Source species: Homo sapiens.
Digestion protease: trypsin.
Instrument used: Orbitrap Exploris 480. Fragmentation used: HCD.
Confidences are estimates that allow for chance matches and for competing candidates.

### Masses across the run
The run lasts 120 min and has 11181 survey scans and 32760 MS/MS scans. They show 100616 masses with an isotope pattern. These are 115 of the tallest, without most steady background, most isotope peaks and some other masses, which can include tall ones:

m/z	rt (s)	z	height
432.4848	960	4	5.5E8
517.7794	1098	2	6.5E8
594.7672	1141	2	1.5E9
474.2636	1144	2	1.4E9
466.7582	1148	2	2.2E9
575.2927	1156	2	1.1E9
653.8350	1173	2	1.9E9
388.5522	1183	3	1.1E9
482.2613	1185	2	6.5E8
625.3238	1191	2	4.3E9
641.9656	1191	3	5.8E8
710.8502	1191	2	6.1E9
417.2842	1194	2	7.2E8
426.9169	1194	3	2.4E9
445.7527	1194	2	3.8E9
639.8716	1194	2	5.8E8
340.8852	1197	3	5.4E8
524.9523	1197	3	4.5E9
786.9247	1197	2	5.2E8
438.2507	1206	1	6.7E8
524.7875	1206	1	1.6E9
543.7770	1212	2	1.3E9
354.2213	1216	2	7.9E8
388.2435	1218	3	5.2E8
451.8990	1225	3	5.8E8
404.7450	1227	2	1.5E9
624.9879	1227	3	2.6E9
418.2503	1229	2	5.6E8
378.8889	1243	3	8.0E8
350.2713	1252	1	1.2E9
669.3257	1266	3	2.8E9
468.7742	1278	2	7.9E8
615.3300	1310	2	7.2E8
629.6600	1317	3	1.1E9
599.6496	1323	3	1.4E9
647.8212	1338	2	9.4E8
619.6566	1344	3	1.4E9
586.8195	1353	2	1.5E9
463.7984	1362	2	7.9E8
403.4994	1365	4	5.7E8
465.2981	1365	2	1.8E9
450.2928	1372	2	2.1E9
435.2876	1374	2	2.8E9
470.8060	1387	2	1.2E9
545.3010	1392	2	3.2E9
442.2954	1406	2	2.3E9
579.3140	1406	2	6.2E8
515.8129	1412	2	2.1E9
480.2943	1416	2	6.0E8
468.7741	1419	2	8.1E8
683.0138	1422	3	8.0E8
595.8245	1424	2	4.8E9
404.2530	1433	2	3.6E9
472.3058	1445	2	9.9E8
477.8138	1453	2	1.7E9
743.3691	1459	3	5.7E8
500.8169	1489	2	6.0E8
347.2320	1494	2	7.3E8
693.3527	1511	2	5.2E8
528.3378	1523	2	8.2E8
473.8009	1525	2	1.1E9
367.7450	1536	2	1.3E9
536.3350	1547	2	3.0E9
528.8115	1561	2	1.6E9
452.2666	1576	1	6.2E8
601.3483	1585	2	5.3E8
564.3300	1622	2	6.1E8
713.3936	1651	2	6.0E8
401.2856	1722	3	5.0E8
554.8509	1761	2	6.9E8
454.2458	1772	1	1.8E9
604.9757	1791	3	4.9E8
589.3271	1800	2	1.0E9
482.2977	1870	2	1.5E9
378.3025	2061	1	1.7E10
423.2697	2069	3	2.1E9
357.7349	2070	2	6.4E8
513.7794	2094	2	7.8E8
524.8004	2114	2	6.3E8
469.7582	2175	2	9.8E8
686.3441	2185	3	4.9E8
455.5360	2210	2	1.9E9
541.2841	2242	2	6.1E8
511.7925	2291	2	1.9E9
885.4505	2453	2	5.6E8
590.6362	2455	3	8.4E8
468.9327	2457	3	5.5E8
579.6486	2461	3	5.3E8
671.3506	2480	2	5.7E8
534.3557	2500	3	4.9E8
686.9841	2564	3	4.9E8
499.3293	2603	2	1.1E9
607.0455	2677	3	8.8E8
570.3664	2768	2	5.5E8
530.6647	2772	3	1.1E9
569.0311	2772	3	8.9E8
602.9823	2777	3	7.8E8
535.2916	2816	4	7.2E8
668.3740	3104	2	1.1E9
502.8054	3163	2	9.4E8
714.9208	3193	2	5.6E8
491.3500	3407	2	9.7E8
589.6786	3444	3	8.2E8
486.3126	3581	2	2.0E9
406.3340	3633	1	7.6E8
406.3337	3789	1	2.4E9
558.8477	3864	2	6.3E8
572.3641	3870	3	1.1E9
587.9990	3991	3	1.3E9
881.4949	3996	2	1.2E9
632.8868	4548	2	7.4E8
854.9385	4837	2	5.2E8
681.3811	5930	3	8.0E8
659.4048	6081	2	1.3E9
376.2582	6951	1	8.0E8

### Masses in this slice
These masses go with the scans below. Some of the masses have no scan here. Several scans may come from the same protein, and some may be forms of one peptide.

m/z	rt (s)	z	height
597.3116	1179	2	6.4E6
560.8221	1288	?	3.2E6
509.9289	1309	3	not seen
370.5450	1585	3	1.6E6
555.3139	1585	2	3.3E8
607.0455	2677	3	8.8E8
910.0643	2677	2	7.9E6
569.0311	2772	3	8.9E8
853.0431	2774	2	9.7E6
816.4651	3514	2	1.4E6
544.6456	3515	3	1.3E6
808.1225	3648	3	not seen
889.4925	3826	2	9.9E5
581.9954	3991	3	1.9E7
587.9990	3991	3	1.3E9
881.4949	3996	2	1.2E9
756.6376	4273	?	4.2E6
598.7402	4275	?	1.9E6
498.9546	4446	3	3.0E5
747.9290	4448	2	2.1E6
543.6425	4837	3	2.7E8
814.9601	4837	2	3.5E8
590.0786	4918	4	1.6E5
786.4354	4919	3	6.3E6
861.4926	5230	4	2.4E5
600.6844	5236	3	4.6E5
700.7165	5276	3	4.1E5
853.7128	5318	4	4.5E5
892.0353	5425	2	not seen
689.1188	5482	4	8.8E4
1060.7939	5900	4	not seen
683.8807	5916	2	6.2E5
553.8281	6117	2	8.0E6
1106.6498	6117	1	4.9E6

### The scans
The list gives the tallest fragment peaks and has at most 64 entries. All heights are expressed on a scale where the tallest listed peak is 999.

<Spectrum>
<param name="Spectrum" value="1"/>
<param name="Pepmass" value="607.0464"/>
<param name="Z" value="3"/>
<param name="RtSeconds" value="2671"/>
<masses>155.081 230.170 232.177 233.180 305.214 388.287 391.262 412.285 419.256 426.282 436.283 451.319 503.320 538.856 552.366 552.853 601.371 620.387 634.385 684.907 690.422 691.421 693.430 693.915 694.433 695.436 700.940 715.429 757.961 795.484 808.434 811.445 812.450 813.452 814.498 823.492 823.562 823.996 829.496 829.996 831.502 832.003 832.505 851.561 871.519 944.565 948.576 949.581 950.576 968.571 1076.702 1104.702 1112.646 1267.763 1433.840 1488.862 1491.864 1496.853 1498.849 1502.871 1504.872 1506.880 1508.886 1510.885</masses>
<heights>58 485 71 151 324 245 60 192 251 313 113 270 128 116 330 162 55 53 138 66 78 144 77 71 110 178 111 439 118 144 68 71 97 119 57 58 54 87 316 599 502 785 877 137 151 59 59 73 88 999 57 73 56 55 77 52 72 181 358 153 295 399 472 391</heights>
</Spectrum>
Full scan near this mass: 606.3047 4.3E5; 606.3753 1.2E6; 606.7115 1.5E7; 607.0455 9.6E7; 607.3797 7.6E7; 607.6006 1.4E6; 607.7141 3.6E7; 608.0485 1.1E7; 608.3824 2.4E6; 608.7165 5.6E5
What it could be: {"(+304.21)-NK(+304.21)PGVYTK(+304.21)": "confident, 99%"}
Ion assignments:
y1	451.319
y2	552.366
y3	715.429
y4	814.498
y5	871.519
y6	968.571
y7(2+)	700.940
b1	419.256
b2	851.561
b2(2+)	426.282
b4(2+)	503.320
b5	1104.702
b5(2+)	552.853
b6	1267.763
b6(2+)	634.385
b7(2+)	684.907
a1	391.262
a2	823.562
a5	1076.702
precursor-NH3(3+)	601.371
tag ion	305.214

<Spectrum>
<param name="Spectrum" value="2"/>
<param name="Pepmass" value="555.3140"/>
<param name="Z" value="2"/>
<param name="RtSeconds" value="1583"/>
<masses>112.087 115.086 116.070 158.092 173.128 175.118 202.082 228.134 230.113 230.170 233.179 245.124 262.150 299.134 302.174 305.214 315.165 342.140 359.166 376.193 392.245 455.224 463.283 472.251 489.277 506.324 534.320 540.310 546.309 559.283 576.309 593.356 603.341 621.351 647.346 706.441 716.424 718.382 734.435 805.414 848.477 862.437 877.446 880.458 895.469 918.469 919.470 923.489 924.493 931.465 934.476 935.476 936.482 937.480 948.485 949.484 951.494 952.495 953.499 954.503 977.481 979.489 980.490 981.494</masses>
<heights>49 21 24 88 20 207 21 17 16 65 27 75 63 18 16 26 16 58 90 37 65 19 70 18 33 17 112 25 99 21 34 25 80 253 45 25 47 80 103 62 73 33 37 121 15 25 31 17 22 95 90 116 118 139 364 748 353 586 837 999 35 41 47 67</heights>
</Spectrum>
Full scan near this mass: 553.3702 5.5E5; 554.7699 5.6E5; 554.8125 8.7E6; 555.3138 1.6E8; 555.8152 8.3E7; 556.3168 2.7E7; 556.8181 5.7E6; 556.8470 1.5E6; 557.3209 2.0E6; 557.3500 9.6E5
What it could be: {"(+304.21)-SAASLNSR": "confident, 99%"}
Ion assignments:
y1	175.118
y2	262.150
y3	376.193
y4	489.277
y5	576.309
y6	647.346
y7	718.382
b1	392.245
b2	463.283
b3	534.320
b4	621.351
b5	734.435
b6	848.477
y1-NH3	158.092
y2-NH3	245.124
y3-NH3	359.166
y4-NH3	472.251
y5-NH3	559.283
b4-H2O	603.341
b5-H2O	716.424
a3	506.324
a4	593.356
a5	706.441
precursor-H2O(2+)	546.309
int. AAS	230.113
int. SLN	315.165
R-NH3 immonium	112.087
tag ion	305.214

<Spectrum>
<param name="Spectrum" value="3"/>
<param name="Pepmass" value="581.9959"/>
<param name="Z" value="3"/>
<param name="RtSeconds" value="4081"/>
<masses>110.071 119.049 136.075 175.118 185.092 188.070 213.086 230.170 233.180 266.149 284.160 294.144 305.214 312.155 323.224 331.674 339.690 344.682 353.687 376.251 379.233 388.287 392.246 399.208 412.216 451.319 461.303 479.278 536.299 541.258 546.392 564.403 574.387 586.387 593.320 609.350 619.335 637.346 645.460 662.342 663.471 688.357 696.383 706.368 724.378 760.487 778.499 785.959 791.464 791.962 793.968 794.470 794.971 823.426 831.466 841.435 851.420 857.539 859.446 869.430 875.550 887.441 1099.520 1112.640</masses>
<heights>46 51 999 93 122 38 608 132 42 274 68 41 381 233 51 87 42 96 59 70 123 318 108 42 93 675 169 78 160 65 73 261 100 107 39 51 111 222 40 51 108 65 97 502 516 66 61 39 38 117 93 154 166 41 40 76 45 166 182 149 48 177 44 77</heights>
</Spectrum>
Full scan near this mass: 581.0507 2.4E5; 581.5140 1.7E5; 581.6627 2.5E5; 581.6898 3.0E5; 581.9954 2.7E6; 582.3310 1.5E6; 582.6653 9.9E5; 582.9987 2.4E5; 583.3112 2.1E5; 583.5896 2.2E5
What it could be: unknown

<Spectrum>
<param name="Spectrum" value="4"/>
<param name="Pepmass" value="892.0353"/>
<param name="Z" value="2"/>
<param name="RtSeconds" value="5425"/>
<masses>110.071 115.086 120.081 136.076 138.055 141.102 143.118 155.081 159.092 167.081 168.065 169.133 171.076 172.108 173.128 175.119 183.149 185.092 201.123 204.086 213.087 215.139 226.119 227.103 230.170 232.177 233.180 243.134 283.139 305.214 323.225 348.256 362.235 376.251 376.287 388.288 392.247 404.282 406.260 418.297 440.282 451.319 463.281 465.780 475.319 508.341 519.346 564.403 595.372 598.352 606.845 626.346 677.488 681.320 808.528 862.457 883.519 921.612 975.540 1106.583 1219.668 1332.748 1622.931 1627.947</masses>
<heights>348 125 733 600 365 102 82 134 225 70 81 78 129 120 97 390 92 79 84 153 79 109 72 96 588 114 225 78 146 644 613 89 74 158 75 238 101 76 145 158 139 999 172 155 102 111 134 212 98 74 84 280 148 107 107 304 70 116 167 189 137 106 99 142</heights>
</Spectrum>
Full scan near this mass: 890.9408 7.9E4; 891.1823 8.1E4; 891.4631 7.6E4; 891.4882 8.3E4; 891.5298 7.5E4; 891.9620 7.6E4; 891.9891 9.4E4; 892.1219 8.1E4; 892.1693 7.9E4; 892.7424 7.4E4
What it could be: {"(+304.21)-TLNNDIMLIK(+304.21)": "confident, 99%"}
Ion assignments:
y1	451.319
y2	564.403
y3	677.488
y4	808.528
y5	921.612
b1	406.260
b2	519.346
b5	862.457
b6	975.540
b7	1106.583
b8	1219.668
b9	1332.748
precursor-NH3(2+)	883.519
tag ion	305.214

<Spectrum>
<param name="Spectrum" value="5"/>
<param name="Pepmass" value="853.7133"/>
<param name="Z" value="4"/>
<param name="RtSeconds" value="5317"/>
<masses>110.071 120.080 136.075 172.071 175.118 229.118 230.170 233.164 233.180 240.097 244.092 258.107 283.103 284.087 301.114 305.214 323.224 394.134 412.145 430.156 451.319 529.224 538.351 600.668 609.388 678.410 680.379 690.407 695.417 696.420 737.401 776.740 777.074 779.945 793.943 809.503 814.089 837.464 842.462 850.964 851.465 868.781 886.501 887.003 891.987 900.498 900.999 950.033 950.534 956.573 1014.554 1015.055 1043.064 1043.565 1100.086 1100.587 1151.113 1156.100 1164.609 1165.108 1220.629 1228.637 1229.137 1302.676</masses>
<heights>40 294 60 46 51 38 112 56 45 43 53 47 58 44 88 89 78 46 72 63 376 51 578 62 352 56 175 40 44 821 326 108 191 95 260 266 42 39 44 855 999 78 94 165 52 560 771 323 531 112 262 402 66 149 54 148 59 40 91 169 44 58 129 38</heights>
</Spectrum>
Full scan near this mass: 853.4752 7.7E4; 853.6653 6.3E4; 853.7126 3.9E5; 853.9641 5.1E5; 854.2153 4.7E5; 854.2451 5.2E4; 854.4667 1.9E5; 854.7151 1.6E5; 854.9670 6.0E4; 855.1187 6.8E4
What it could be: {"(+304.21)-SGIQVRLGEDNINVVEGNEQFISASK(+304.21)": "confident, 99%"}
Ion assignments:
y1	451.319
y2	538.351
y3	609.388
y4	696.420
y5	809.503
y6	956.573
b4	690.407
b10(2+)	680.379
b11(2+)	737.401
b12(2+)	793.943
b13(2+)	850.964
b14(2+)	900.498
b15(2+)	950.033
b16(2+)	1014.554
b17(2+)	1043.064
b18(2+)	1100.086
b19(2+)	1164.609
b20(2+)	1228.637
y4-H2O	678.410
b14-NH3(2+)	891.987
b19-NH3(2+)	1156.100
int. GN	172.071
int. VE	229.118
int. EQ-H2O	240.097
int. NE	244.092
int. EQ	258.107
int. EGN-H2O	283.103
int. EGN	301.114
int. EGNE	430.156
F immonium	120.080
tag ion	305.214
b13(2+) isotope	851.465
b14(2+) isotope	900.999
b15(2+) isotope	950.534
b16(2+) isotope	1015.055
b17(2+) isotope	1043.565
b19(2+) isotope	1165.108
b20(2+) isotope	1229.137

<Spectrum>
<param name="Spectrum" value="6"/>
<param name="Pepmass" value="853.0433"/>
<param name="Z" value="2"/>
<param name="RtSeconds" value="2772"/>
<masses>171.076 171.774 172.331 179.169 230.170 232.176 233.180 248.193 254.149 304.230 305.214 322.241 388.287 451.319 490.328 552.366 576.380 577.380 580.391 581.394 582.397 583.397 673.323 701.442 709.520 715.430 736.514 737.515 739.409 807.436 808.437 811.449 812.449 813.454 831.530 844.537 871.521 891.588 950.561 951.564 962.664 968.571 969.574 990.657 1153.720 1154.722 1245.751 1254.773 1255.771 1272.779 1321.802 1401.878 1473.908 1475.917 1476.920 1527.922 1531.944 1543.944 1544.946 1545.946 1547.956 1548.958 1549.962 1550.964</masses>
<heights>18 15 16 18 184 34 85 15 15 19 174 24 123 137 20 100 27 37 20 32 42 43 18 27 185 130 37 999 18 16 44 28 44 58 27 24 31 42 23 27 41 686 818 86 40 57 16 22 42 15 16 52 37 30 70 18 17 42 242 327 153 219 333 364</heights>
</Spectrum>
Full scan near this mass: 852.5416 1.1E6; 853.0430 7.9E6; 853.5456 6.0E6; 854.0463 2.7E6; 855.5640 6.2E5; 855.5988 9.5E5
Relative to scan 1, the neutral mass is about 114.05 Da lighter. The peaks in common include that scan's y1, y2, y3, y5 and y6. Moved by the same mass: scan 1's b2 to 737.515 (b1 here), b5 to 990.657 (b4 here), b6 to 1153.720 (b5 here).
What it could be: {"(+304.21)-K(+304.21)PGVYTK(+304.21)": "confident, 99%"}
Ion assignments:
y1	451.319
y2	552.366
y3	715.430
y5	871.521
y6	968.571
b1	737.515
b3	891.588
b4	990.657
b5	1153.720
b6	1254.773
y6-H2O	950.561
a1	709.520
a4	962.664
precursor-NH3(2+)	844.537
int. PGV	254.149
tag ion	305.214
y6-H2O isotope	951.564
y6 isotope	969.574
b5 isotope	1154.722

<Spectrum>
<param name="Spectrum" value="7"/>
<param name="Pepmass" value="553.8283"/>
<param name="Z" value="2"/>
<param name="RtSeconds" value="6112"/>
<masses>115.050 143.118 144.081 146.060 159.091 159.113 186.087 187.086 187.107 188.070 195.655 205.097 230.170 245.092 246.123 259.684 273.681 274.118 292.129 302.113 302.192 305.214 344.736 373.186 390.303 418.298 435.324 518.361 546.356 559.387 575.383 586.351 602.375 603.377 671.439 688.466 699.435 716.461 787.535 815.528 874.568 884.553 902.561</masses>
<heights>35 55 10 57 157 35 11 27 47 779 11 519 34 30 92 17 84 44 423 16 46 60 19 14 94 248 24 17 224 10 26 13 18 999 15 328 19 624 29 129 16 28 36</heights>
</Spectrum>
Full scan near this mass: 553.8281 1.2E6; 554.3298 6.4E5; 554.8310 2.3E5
What it could be: {"(+304.21)-LQGIVSW": "confident, 99%"}
Ion assignments:
y1	205.097
y2	292.129
b1	418.298
b2	546.356
b3	603.377
b4	716.461
b5	815.528
b6	902.561
y1-H2O	187.086
y2-H2O	274.118
y3-H2O	373.186
b3-NH3	586.351
b4-NH3	699.435
b6-H2O	884.553
a1	390.303
a2	518.361
a3	575.383
a4	688.466
a5	787.535
a6	874.568
int. VS-CO	159.113
int. QG	186.087
int. VS	187.107
W immonium	159.091
tag ion	305.214

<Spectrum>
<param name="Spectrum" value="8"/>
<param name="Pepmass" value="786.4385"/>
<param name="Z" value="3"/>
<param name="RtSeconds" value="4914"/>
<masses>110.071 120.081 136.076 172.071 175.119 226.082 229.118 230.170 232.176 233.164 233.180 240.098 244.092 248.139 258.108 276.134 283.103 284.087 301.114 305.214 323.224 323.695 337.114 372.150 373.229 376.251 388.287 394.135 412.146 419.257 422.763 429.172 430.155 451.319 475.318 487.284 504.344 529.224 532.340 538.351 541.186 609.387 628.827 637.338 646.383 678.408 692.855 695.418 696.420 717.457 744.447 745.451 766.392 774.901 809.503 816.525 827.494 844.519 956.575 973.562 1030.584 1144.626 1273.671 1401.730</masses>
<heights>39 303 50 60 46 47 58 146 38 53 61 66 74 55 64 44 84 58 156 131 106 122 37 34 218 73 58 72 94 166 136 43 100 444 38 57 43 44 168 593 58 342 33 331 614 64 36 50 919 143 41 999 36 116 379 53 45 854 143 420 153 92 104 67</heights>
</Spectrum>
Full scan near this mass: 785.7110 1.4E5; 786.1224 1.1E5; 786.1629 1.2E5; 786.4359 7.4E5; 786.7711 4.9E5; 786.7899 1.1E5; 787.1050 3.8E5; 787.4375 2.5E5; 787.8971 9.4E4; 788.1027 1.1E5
Against scan 5, the neutral mass is about 1054.53 Da lighter. Recurring here: that scan's y1, y2, y3, y4, y5 and y6.
What it could be: {"(+304.21)-NINVVEGNEQFISASK(+304.21)": "confident, 99%"}
Ion assignments:
y1	451.319
y2	538.351
y3	609.387
y4	696.420
y5	809.503
y6	956.575
b1	419.257
b2	532.340
b3	646.383
b4	745.451
b5	844.519
b6	973.562
b7	1030.584
b8	1144.626
b9	1273.671
b10	1401.730
y4-H2O	678.408
b5-NH3	827.494
a2	504.344
a4	717.457
a5	816.525
int. GN	172.071
int. NE-H2O	226.082
int. VE	229.118
int. EQ-H2O	240.098
int. NE	244.092
int. QF-CO	248.139
int. EQ	258.108
int. QF	276.134
int. EGN-H2O	283.103
int. EGN	301.114
int. NEQ	372.150
int. GNEQ	429.172
int. EGNE	430.155
F immonium	120.081
tag ion	305.214

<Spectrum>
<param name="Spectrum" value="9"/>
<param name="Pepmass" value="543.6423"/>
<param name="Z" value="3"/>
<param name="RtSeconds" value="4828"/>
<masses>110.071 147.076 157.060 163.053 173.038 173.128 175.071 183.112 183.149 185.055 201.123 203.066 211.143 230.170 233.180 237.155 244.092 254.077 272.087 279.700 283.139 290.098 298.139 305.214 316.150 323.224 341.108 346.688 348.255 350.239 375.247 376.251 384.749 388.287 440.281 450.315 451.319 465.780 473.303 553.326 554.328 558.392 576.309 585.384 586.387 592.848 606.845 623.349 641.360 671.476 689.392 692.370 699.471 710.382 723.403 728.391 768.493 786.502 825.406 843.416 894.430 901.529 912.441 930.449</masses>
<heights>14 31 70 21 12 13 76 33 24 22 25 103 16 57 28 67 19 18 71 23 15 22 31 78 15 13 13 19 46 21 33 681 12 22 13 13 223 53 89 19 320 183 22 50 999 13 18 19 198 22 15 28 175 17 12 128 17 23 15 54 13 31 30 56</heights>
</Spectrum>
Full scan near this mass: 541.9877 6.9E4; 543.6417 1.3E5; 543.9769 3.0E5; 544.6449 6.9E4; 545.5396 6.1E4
What it could be: {"(+304.21)-APILSDSSCK(+304.21)": "confident, 99%"}
Ion assignments:
y1	451.319
y2	554.328
y3	641.360
y4	728.391
y5	843.416
y6	930.449
b1	376.251
b2	473.303
b3	586.387
b4	699.471
b5	786.502
b6	901.529
y3-H2O	623.349
y4-H2O	710.382
y5-H2O	825.406
y6-H2O	912.441
b5-H2O	768.493
a1	348.255
a3	558.392
a4	671.476
int. SS-CO	147.076
int. SS-H2O	157.060
int. LS-CO	173.128
int. SS	175.071
int. LS-H2O	183.112
int. PI-CO	183.149
int. SD-H2O	185.055
int. LS	201.123
int. SD	203.066
int. PI	211.143
int. SDS-H2O	272.087
int. SDS	290.098
int. LSD-H2O	298.139
int. LSD	316.150
tag ion	305.214

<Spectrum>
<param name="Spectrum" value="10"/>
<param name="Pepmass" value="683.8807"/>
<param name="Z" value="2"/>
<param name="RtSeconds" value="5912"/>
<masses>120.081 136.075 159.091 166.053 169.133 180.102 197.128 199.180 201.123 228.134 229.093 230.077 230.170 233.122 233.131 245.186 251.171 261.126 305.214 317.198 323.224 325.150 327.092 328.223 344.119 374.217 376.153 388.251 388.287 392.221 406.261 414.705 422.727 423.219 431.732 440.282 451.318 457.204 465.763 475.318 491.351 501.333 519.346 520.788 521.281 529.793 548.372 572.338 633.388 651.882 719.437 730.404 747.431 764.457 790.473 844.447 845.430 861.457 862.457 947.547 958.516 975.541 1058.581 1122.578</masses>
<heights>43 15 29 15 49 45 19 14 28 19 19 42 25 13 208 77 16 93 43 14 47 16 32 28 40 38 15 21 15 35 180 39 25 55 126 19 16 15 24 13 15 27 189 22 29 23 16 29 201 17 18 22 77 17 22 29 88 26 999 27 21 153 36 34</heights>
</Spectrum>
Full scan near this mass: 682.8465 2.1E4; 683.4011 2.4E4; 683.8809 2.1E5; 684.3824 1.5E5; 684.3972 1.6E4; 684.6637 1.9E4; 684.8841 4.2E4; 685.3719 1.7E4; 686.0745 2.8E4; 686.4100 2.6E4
Relative to scan 4, the neutral mass is about 416.31 Da lighter. Shared peaks include that scan's b1, b2, b5 and b6. Shifted by that mass: that scan's y4 to 392.221 (y3 here).
What it could be: {"(+304.21)-TLNNDIM(+15.99)LI": "confident, 99%"}
Ion assignments:
y2	245.186
y3	392.221
b1	406.261
b2	519.346
b3	633.388
b4	747.431
b5	862.457
b6	975.541
b7	1122.578
y3-CH4SO	328.223
b2-H2O	501.333
b4-NH3	730.404
b5-H2O	844.447
b5-NH3	845.430
b6-NH3	958.516
b7-CH4SO	1058.581
a2	491.351
a4	719.437
a6	947.547
precursor-CH4SO(2+)	651.882
int. LN	228.134
int. NN	229.093
int. ND	230.077
int. IM(+15.99)-CO	233.131
int. IM(+15.99)	261.126
int. NND	344.119
int. DIM(+15.99)	376.153
int. LNND	457.204
tag ion	305.214

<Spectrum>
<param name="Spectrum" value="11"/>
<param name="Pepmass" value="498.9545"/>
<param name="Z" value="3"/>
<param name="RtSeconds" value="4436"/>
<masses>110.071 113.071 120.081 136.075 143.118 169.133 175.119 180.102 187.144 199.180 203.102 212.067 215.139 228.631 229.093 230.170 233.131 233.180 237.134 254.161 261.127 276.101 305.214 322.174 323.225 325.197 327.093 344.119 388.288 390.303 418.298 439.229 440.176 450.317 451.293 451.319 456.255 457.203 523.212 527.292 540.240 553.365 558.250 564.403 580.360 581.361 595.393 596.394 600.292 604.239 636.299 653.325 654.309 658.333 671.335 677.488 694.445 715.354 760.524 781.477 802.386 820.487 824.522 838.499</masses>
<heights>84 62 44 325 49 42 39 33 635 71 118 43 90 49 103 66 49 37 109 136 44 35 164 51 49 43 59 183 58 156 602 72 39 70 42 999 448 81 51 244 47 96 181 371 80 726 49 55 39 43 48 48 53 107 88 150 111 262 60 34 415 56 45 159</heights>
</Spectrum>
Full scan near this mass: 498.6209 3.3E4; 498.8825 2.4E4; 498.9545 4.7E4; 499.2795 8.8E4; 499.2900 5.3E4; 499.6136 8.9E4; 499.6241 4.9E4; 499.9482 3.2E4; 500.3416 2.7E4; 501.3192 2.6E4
Compared with scan 4, the neutral mass is about 288.21 Da lighter. Shared peaks include that scan's y1, y2 and y3.
What it could be: {"TLNNDIM(+15.99)LIK(+304.21)": "confident, 99%"}
Ion assignments:
y1	451.319
y2	564.403
y3	677.488
y4	824.522
b2	215.139
b5	558.250
b6	671.335
y4-CH4SO	760.524
b5-H2O	540.240
b6-H2O	653.325
b6-NH3	654.309
a2	187.144
int. NND	344.119
int. LNND	457.203
tag ion	305.214

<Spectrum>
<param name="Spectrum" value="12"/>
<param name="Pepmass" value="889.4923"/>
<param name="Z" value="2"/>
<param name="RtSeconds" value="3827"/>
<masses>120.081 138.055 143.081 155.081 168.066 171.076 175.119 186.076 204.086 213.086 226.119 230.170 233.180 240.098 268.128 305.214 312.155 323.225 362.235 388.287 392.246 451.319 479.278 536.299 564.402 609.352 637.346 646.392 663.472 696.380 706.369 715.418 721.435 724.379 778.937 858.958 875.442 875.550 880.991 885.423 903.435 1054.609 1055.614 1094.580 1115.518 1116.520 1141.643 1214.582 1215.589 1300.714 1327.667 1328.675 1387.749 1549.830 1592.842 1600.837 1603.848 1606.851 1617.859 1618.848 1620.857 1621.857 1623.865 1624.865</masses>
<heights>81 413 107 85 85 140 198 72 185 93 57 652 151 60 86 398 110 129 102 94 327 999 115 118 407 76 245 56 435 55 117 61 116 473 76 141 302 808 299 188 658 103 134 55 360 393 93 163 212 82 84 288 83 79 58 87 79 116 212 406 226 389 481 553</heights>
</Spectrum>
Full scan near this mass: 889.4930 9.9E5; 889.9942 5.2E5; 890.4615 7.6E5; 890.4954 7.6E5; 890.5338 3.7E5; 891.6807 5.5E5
What it could be: no peptide assigned

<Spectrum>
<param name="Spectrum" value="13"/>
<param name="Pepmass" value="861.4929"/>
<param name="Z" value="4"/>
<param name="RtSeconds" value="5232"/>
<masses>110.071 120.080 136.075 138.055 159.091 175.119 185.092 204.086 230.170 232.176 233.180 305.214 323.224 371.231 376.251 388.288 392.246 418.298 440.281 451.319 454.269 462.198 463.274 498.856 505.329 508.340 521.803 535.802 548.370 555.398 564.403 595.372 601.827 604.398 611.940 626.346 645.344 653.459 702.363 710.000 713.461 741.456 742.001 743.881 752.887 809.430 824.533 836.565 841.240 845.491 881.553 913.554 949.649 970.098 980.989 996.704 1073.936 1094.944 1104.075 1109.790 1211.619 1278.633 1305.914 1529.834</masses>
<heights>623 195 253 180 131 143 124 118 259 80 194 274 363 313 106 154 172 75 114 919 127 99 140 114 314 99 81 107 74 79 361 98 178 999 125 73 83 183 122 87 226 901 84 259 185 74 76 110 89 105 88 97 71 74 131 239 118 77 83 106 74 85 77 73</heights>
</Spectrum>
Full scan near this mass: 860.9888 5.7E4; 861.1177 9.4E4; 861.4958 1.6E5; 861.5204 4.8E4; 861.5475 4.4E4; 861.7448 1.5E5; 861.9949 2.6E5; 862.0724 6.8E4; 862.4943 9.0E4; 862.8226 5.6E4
What it could be: {"(+304.21)-SIVHPSYNSNTLNNDIM(+15.99)LIK(+304.21)LK(+304.21)": "confident, 99%"}
Ion assignments:
y1	451.319
y2	564.403
y3	996.704
y3(2+)	498.856
y4	1109.790
y4(2+)	555.398
y5(2+)	611.940
y7(2+)	742.001
y10(2+)	913.554
y11(2+)	970.098
b1	392.246
b2	505.329
b3	604.398
b4	741.456
b4(2+)	371.231
b6(2+)	463.274
b8(2+)	601.827
b9(2+)	645.344
b10(2+)	702.363
b11(2+)	752.887
b12(2+)	809.430
b15(2+)	980.989
y6-CH4SO	1305.914
y7-CH4SO(2+)	710.000
y10-CH4SO(2+)	881.553
b6-H2O(2+)	454.269
b7-H2O(2+)	535.802
b11-H2O(2+)	743.881
a4	713.461
precursor-CH4SO(4+)	845.491
int. PS	185.092
int. PSYN	462.198
H immonium	110.071
Y immonium	136.075
tag ion	305.214

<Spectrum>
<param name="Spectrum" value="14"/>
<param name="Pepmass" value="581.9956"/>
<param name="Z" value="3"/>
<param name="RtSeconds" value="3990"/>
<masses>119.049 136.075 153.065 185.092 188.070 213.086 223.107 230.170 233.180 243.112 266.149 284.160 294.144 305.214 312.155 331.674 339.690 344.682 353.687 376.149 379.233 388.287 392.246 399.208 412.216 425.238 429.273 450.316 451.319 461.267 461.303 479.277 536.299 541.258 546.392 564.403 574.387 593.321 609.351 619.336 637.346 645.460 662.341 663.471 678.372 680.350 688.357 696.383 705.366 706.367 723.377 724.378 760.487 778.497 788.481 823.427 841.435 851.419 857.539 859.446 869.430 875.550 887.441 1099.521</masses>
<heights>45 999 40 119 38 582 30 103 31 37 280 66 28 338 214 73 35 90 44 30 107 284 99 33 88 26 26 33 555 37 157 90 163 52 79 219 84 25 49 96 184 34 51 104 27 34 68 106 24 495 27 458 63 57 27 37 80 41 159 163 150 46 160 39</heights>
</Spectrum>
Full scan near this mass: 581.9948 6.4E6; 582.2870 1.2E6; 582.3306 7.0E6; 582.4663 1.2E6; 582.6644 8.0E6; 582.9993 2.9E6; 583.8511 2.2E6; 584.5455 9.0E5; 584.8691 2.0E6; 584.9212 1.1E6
What it could be: no peptide assigned

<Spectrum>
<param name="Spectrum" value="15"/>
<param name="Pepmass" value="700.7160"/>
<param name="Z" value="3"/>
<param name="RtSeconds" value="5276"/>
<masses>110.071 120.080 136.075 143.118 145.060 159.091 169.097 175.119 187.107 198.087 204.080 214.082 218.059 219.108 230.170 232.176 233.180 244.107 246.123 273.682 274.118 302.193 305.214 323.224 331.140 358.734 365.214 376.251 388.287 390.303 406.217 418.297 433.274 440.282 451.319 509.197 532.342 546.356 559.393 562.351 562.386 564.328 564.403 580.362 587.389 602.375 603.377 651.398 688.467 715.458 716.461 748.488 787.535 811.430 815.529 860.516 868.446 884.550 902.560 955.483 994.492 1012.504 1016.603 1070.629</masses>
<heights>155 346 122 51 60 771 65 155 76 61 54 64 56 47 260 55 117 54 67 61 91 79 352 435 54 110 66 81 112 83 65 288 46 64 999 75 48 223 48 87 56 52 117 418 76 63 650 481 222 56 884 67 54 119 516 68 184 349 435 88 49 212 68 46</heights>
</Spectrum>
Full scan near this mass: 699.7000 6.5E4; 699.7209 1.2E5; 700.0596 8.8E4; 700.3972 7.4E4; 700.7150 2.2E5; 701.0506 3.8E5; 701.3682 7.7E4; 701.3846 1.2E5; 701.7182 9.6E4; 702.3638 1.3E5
Against scan 7, this peptide measures about 993.48 Da heavier. Shared peaks include scan 7's b1, b2, b3, b4, b5 and b6.
What it could be: {"(+304.21)-LQGIVSWGSGC(+57.02)AQ(+0.98)K(+304.21)": "confident, 99%"}
Ion assignments:
y1	451.319
y2	580.362
y3	651.398
y4	811.430
y4(2+)	406.217
y5	868.446
y6	955.483
y7	1012.504
b1	418.297
b2	546.356
b3	603.377
b4	716.461
b5	815.529
b6	902.560
y2-H2O	562.351
y7-H2O	994.492
b6-H2O	884.550
b7-H2O	1070.629
a1	390.303
a4	688.467
a5	787.535
int. GS	145.060
int. VS-H2O	169.097
int. VS	187.107
int. GC(+57.02)	218.059
int. WG	244.107
int. SW-CO	246.123
int. SW	274.118
int. SWG	331.140
W immonium	159.091
tag ion	305.214

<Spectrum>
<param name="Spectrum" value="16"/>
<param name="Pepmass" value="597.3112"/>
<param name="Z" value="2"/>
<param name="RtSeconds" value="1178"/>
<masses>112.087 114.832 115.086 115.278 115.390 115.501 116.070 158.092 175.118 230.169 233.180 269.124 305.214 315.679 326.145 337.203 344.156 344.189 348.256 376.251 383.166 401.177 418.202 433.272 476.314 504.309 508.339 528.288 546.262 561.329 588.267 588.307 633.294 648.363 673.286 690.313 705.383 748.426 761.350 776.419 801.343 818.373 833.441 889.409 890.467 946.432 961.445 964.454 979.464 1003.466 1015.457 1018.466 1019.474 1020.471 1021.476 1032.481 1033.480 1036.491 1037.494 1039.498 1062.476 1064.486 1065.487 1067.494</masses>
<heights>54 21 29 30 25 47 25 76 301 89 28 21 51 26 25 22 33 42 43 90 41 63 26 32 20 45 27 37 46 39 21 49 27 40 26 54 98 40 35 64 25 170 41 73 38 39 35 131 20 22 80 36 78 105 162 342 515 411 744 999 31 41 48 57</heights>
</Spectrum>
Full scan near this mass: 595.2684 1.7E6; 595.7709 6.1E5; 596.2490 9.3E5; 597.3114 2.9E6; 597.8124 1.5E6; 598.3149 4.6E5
What it could be: {"(+304.21)-AGAGSGAGGER": "confident, 99%"}
Ion assignments:
y1	175.118
y4	418.202
y6	546.262
y7	633.294
y8	690.313
y9	761.350
y10	818.373
b1	376.251
b2	433.272
b3	504.309
b4	561.329
b5	648.363
b6	705.383
b7	776.419
b8	833.441
b9	890.467
y1-NH3	158.092
y3-NH3	344.156
y4-NH3	401.177
y8-NH3	673.286
y10-NH3	801.343
a1	348.256
a3	476.314
a7	748.426
precursor-H2O(2+)	588.307
R-NH3 immonium	112.087
tag ion	305.214

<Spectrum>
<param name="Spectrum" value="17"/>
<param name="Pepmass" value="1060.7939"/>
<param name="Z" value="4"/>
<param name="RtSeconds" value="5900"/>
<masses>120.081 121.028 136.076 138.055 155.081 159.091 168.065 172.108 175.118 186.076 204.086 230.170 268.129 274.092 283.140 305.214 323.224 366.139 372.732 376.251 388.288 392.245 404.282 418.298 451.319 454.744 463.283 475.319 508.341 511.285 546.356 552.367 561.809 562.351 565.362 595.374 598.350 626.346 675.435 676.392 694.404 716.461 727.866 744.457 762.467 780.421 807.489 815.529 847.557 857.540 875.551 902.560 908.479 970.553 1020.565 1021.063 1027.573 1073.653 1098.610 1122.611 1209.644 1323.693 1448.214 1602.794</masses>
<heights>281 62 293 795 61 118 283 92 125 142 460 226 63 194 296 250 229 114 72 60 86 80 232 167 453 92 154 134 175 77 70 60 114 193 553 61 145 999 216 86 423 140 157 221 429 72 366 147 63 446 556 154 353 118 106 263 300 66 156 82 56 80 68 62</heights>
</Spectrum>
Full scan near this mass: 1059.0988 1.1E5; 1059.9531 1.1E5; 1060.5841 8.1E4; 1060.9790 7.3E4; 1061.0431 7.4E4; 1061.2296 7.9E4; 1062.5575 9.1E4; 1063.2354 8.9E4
What it could be: {"(+304.21)-APILSDSSC(+57.02)K(+304.21)SAYP(+15.99)GQITSNMFC(+57.02)AGYLEGGK(+304.21) at M+2": "likely, 70%", "(+304.21)-APILSDSSC(+57.02)K(+304.21)SAYPGQITSNM(+15.99)FC(+57.02)AGYLEGGK(+304.21) at M+2": "unlikely, 10%"}
Too few site-determining ions to place the modification firmly.
Ion assignments for the leading candidate:
y1	451.319
y2	508.341
y3	565.362
y4	694.404
y5	807.489
y6	970.553
y7	1027.573
y8	1098.610
b1	376.251
y4-H2O	676.392
F immonium	120.081
Y immonium	136.076
tag ion	305.214

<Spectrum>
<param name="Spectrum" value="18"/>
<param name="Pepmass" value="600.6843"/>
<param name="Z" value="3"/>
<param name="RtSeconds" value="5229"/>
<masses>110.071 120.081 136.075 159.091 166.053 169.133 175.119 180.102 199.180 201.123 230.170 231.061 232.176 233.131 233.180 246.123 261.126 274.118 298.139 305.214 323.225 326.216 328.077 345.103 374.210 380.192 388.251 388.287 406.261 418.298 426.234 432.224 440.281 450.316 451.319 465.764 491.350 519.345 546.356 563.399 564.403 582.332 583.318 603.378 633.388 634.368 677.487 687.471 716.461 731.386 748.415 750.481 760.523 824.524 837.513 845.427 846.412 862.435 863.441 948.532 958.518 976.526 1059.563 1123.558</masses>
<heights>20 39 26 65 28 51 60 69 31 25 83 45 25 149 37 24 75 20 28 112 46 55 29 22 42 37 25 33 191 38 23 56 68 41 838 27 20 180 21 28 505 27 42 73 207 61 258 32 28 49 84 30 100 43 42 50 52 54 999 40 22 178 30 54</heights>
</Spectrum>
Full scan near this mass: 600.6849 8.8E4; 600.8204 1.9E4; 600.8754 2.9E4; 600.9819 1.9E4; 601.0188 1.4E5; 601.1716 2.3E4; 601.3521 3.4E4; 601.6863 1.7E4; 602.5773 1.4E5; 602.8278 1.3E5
Compared with scan 11, the neutral mass is about 305.19 Da heavier. Shared peaks include scan 11's y1, y2, y3 and y4. Moved by the same mass: scan 11's b5 to 863.441, b6 to 976.526.
What it could be: {"(+304.21)-TLNN(+0.98)DIM(+15.99)LIK(+304.21)": "likely, 80%", "(+304.21)-TLN(+0.98)NDIM(+15.99)LIK(+304.21)": "unlikely, 20%"}
Too few site-determining ions to place the modification firmly.
Ion assignments for the leading candidate:
y1	451.319
y2	564.403
y3	677.487
y4	824.524
b1	406.261
b2	519.345
b3	633.388
b4	748.415
b5	863.441
b6	976.526
b7	1123.558
y4-CH4SO	760.523
b4-NH3	731.386
b5-H2O	845.427
b5-NH3	846.412
b6-H2O	958.518
b7-CH4SO	1059.563
a2	491.350
a6	948.532
int. N(+0.98)D	231.061
int. IM(+15.99)-CO	233.131
int. IM(+15.99)	261.126
int. NN(+0.98)D	345.103
int. IM(+15.99)L	374.210
tag ion	305.214

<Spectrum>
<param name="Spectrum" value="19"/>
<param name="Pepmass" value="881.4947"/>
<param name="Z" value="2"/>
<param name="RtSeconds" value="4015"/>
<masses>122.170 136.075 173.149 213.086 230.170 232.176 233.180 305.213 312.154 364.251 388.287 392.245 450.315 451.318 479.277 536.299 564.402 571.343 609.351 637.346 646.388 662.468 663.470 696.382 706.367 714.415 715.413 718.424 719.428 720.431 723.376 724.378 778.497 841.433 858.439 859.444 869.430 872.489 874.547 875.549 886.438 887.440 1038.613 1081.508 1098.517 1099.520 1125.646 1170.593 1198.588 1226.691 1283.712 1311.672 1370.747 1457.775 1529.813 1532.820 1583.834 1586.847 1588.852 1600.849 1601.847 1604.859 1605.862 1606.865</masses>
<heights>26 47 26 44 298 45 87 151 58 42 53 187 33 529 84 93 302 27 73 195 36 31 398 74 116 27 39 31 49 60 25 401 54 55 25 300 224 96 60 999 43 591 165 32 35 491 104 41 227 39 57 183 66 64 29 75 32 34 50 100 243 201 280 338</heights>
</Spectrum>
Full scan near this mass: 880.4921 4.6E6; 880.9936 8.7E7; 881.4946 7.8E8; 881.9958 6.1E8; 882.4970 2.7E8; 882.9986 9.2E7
What it could be: {"(+304.21)-SSGTSYPDVLK(+304.21)": "confident, 99%"}
Ion assignments:
y1	451.318
y2	564.402
y3	663.470
y4	778.497
y5	875.549
y6	1038.613
y7	1125.646
y8	1226.691
y9	1283.712
y10	1370.747
b1	392.245
b2	479.277
b3	536.299
b4	637.346
b5	724.378
b6	887.440
b8	1099.520
b9	1198.588
b10	1311.672
b5-H2O	706.367
b6-H2O	869.430
b8-H2O	1081.508
a1	364.251
a4	609.351
a5	696.382
a6	859.444
a9	1170.593
precursor-H2O(2+)	872.489
int. PD	213.086
int. PDV	312.154
Y immonium	136.075
tag ion	305.213

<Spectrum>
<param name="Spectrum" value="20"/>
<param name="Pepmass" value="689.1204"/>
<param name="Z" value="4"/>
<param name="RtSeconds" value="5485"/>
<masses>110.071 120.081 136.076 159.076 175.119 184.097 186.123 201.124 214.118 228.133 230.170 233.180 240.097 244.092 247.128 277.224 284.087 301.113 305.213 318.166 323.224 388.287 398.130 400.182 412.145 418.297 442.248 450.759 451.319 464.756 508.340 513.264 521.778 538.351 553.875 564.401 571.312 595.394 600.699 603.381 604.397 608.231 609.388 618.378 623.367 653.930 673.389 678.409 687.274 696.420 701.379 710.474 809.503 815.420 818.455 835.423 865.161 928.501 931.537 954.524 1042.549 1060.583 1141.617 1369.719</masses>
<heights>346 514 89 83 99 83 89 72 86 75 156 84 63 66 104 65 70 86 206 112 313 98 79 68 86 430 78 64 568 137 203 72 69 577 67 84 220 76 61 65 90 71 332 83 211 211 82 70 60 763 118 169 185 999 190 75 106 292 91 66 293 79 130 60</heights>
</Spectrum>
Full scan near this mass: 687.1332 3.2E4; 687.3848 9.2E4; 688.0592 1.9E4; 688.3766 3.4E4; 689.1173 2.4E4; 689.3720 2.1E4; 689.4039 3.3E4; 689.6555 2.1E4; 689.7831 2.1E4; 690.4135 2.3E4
What it could be: {"(+304.21)-LGED(-18.01)NINVVEGNEQFISASK(+304.21)": "possible, 45%", "(+304.21)-LGE(-18.01)DNINVVEGNEQFISASK(+304.21)": "possible, 40%"}
Too few site-determining ions to place the modification firmly.
Ion assignments for the leading candidate:
y1	451.319
y2	538.351
y3	609.388
y4	696.420
y5	809.503
b1	418.297
b4	701.379
b5	815.420
b6	928.501
b7	1042.549
b8	1141.617
b10	1369.719
y4-H2O	678.409
int. SA	159.076
int. NV-CO	186.123
int. IS	201.124
int. NV	214.118
int. NI	228.133
int. NE	244.092
int. GED(-18.01)	284.087
int. EGN	301.113
int. GED(-18.01)N	398.130
int. VEGN	400.182
F immonium	120.081
tag ion	305.213

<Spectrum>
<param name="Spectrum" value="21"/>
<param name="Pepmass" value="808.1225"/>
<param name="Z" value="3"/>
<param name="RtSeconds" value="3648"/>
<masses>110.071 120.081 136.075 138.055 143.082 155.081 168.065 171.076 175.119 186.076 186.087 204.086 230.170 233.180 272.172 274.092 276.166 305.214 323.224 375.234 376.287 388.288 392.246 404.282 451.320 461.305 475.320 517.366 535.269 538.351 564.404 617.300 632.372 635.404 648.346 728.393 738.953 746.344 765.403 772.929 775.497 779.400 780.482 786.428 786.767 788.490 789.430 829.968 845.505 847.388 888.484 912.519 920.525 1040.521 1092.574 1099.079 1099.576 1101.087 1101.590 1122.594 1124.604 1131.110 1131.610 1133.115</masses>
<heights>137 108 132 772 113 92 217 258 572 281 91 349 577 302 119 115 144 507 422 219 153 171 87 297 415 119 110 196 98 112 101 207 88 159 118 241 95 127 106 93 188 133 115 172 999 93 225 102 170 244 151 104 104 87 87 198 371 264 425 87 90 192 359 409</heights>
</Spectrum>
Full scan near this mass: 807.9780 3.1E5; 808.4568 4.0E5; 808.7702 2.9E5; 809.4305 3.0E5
What it could be: {"(+304.21)-VLVNDAQK(+304.21)VTEGQQER": "probable, 90%"}
Ion assignments:
y1	175.119
y5	617.300
y6	746.344
y7	847.388
y11(2+)	789.430
b1	404.282
b2	517.366
b5	845.505
b8(2+)	738.953
b9(2+)	788.490
a1	376.287
tag ion	305.214

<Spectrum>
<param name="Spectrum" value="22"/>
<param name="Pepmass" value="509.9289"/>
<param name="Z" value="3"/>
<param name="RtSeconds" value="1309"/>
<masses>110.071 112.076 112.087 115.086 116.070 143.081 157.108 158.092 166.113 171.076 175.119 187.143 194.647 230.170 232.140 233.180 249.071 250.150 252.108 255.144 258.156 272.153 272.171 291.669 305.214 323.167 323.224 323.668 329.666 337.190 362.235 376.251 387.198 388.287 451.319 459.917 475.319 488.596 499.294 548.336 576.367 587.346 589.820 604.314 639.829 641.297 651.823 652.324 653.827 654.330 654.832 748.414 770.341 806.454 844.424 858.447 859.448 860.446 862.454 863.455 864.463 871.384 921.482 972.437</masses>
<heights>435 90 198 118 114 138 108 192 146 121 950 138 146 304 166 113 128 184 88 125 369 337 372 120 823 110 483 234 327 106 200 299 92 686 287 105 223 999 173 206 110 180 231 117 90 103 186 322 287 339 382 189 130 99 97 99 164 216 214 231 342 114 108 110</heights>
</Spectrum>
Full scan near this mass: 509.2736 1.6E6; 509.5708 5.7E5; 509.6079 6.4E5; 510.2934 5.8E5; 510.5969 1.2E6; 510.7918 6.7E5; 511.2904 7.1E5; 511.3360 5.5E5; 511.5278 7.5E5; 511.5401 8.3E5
What it could be: {"(+304.21)-AVTTEDREM(+15.99)R": "probable, 90%"}
Ion assignments:
y1	175.119
b1	376.251
b2	475.319
b3	576.367
b5	806.454
b6	921.482
y1-H2O	157.108
y1-NH3	158.092
y2-CH4SO	258.156
y3-CH4SO	387.198
precursor-CH4SO(3+)	488.596
R-NH3 immonium	112.087
tag ion	305.214

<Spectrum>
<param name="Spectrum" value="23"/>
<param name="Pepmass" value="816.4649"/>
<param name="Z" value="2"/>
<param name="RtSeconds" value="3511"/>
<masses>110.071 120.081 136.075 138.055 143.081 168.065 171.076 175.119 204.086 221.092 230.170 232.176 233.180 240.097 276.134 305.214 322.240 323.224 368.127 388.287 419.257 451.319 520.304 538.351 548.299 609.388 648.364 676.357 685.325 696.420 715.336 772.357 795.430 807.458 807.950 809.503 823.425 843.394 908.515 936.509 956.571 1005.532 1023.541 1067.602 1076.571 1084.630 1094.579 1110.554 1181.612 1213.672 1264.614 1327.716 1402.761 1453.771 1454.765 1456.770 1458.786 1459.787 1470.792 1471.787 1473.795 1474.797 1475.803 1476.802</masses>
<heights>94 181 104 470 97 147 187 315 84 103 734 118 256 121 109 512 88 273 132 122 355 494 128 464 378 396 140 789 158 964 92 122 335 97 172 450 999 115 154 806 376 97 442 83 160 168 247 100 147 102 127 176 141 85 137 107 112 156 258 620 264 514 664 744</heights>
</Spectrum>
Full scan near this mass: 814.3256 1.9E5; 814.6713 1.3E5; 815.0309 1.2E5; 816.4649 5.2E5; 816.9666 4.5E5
Against scan 8, the neutral mass is about 725.38 Da lighter. Recurring here: scan 8's b1, y1, y2, y3, y4, y5 and y6. Shifted by that mass: that scan's b9 to 548.299 (b2 here), b10 to 676.357 (b3 here).
What it could be: {"(+304.21)-NEQFISASK(+304.21)": "confident, 99%"}
Ion assignments:
y1	451.319
y2	538.351
y3	609.388
y4	696.420
y5	809.503
y6	956.571
y7	1084.630
y8	1213.672
b1	419.257
b2	548.299
b3	676.357
b4	823.425
b5	936.509
b6	1023.541
b7	1094.579
b8	1181.612
y7-NH3	1067.602
b6-H2O	1005.532
b7-H2O	1076.571
a2	520.304
a3	648.364
a4	795.430
a5	908.515
precursor-H2O(2+)	807.458
precursor-NH3(2+)	807.950
int. QF	276.134
F immonium	120.081
tag ion	305.214

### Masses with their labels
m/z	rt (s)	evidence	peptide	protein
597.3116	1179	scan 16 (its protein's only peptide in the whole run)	(+304.21)-AGAGSGAGGER	SNTA1 (rests on one peptide)
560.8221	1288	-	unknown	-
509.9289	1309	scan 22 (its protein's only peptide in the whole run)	(+304.21)-AVTTEDREM(+15.99)R	SPPL2A (rests on one peptide)
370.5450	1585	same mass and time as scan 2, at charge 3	(+304.21)-SAASLNSR	PRSS1 of Bos taurus, a contaminant
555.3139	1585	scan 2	(+304.21)-SAASLNSR	PRSS1 of Bos taurus, a contaminant
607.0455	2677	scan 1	(+304.21)-NK(+304.21)PGVYTK(+304.21)	PRSS1 of Bos taurus (or a close relative), a contaminant
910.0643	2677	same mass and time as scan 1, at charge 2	(+304.21)-NK(+304.21)PGVYTK(+304.21)	PRSS1 of Bos taurus (or a close relative), a contaminant
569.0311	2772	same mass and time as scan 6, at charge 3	(+304.21)-K(+304.21)PGVYTK(+304.21)	PRSS1 of Bos taurus (or a close relative), a contaminant
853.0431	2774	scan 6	(+304.21)-K(+304.21)PGVYTK(+304.21)	PRSS1 of Bos taurus (or a close relative), a contaminant
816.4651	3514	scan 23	(+304.21)-NEQFISASK(+304.21)	PRSS1 of Bos taurus, a contaminant
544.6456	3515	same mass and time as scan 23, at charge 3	(+304.21)-NEQFISASK(+304.21)	PRSS1 of Bos taurus, a contaminant
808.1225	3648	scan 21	(+304.21)-VLVNDAQK(+304.21)VTEGQQER	TRIM28
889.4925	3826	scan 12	unknown	-
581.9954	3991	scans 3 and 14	unknown	-
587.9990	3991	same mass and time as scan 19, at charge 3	(+304.21)-SSGTSYPDVLK(+304.21)	PRSS1 of Bos taurus, a contaminant
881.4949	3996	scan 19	(+304.21)-SSGTSYPDVLK(+304.21)	PRSS1 of Bos taurus, a contaminant
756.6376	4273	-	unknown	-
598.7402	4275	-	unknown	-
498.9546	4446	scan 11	TLNNDIM(+15.99)LIK(+304.21)	PRSS1 of Bos taurus, a contaminant
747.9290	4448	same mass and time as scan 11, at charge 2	TLNNDIM(+15.99)LIK(+304.21)	PRSS1 of Bos taurus, a contaminant
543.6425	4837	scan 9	(+304.21)-APILSDSSCK(+304.21)	PRSS1 of Bos taurus, a contaminant
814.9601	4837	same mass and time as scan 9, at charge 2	(+304.21)-APILSDSSCK(+304.21)	PRSS1 of Bos taurus, a contaminant
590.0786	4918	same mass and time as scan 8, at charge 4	(+304.21)-NINVVEGNEQFISASK(+304.21)	PRSS1 of Bos taurus, a contaminant
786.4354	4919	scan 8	(+304.21)-NINVVEGNEQFISASK(+304.21)	PRSS1 of Bos taurus, a contaminant
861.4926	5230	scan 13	(+304.21)-SIVHPSYNSNTLNNDIM(+15.99)LIK(+304.21)LK(+304.21)	PRSS1 of Bos taurus, a contaminant
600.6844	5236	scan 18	(+304.21)-TLNN(+0.98)DIM(+15.99)LIK(+304.21) (site uncertain)	PRSS1 of Bos taurus, a contaminant
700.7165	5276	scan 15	(+304.21)-LQGIVSWGSGC(+57.02)AQ(+0.98)K(+304.21)	PRSS1 of Bos taurus, a contaminant
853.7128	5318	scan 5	(+304.21)-SGIQVRLGEDNINVVEGNEQFISASK(+304.21)	PRSS1 of Bos taurus, a contaminant
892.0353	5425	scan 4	(+304.21)-TLNNDIMLIK(+304.21)	PRSS1 of Bos taurus, a contaminant
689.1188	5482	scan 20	(+304.21)-LGED(-18.01)NINVVEGNEQFISASK(+304.21) (site uncertain)	PRSS1 of Bos taurus, a contaminant
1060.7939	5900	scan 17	(+304.21)-APILSDSSC(+57.02)K(+304.21)SAYP(+15.99)GQITSNMFC(+57.02)AGYLEGGK(+304.21) at M+2 (site uncertain)	PRSS1 of Bos taurus, a contaminant
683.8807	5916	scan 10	(+304.21)-TLNNDIM(+15.99)LI	PRSS1 of Bos taurus, a contaminant
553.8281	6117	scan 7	(+304.21)-LQGIVSW	PRSS1 of Bos taurus (or a close relative), a contaminant
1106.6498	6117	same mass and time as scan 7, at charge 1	(+304.21)-LQGIVSW	PRSS1 of Bos taurus (or a close relative), a contaminant

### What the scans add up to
- Scans 1, 2, 4, 5, 6, 7, 8, 9, 10, 11, 13, 15, 17, 18, 19, 20 and 23: 15 peptides of Serine protease 1 (PRSS1, P00760, Bos taurus), a common contaminant. These scans cover residues 67-122, 149-159, 163-193 and 210-231 of its 246 residues. 3 of the peptides could also come from a close relative.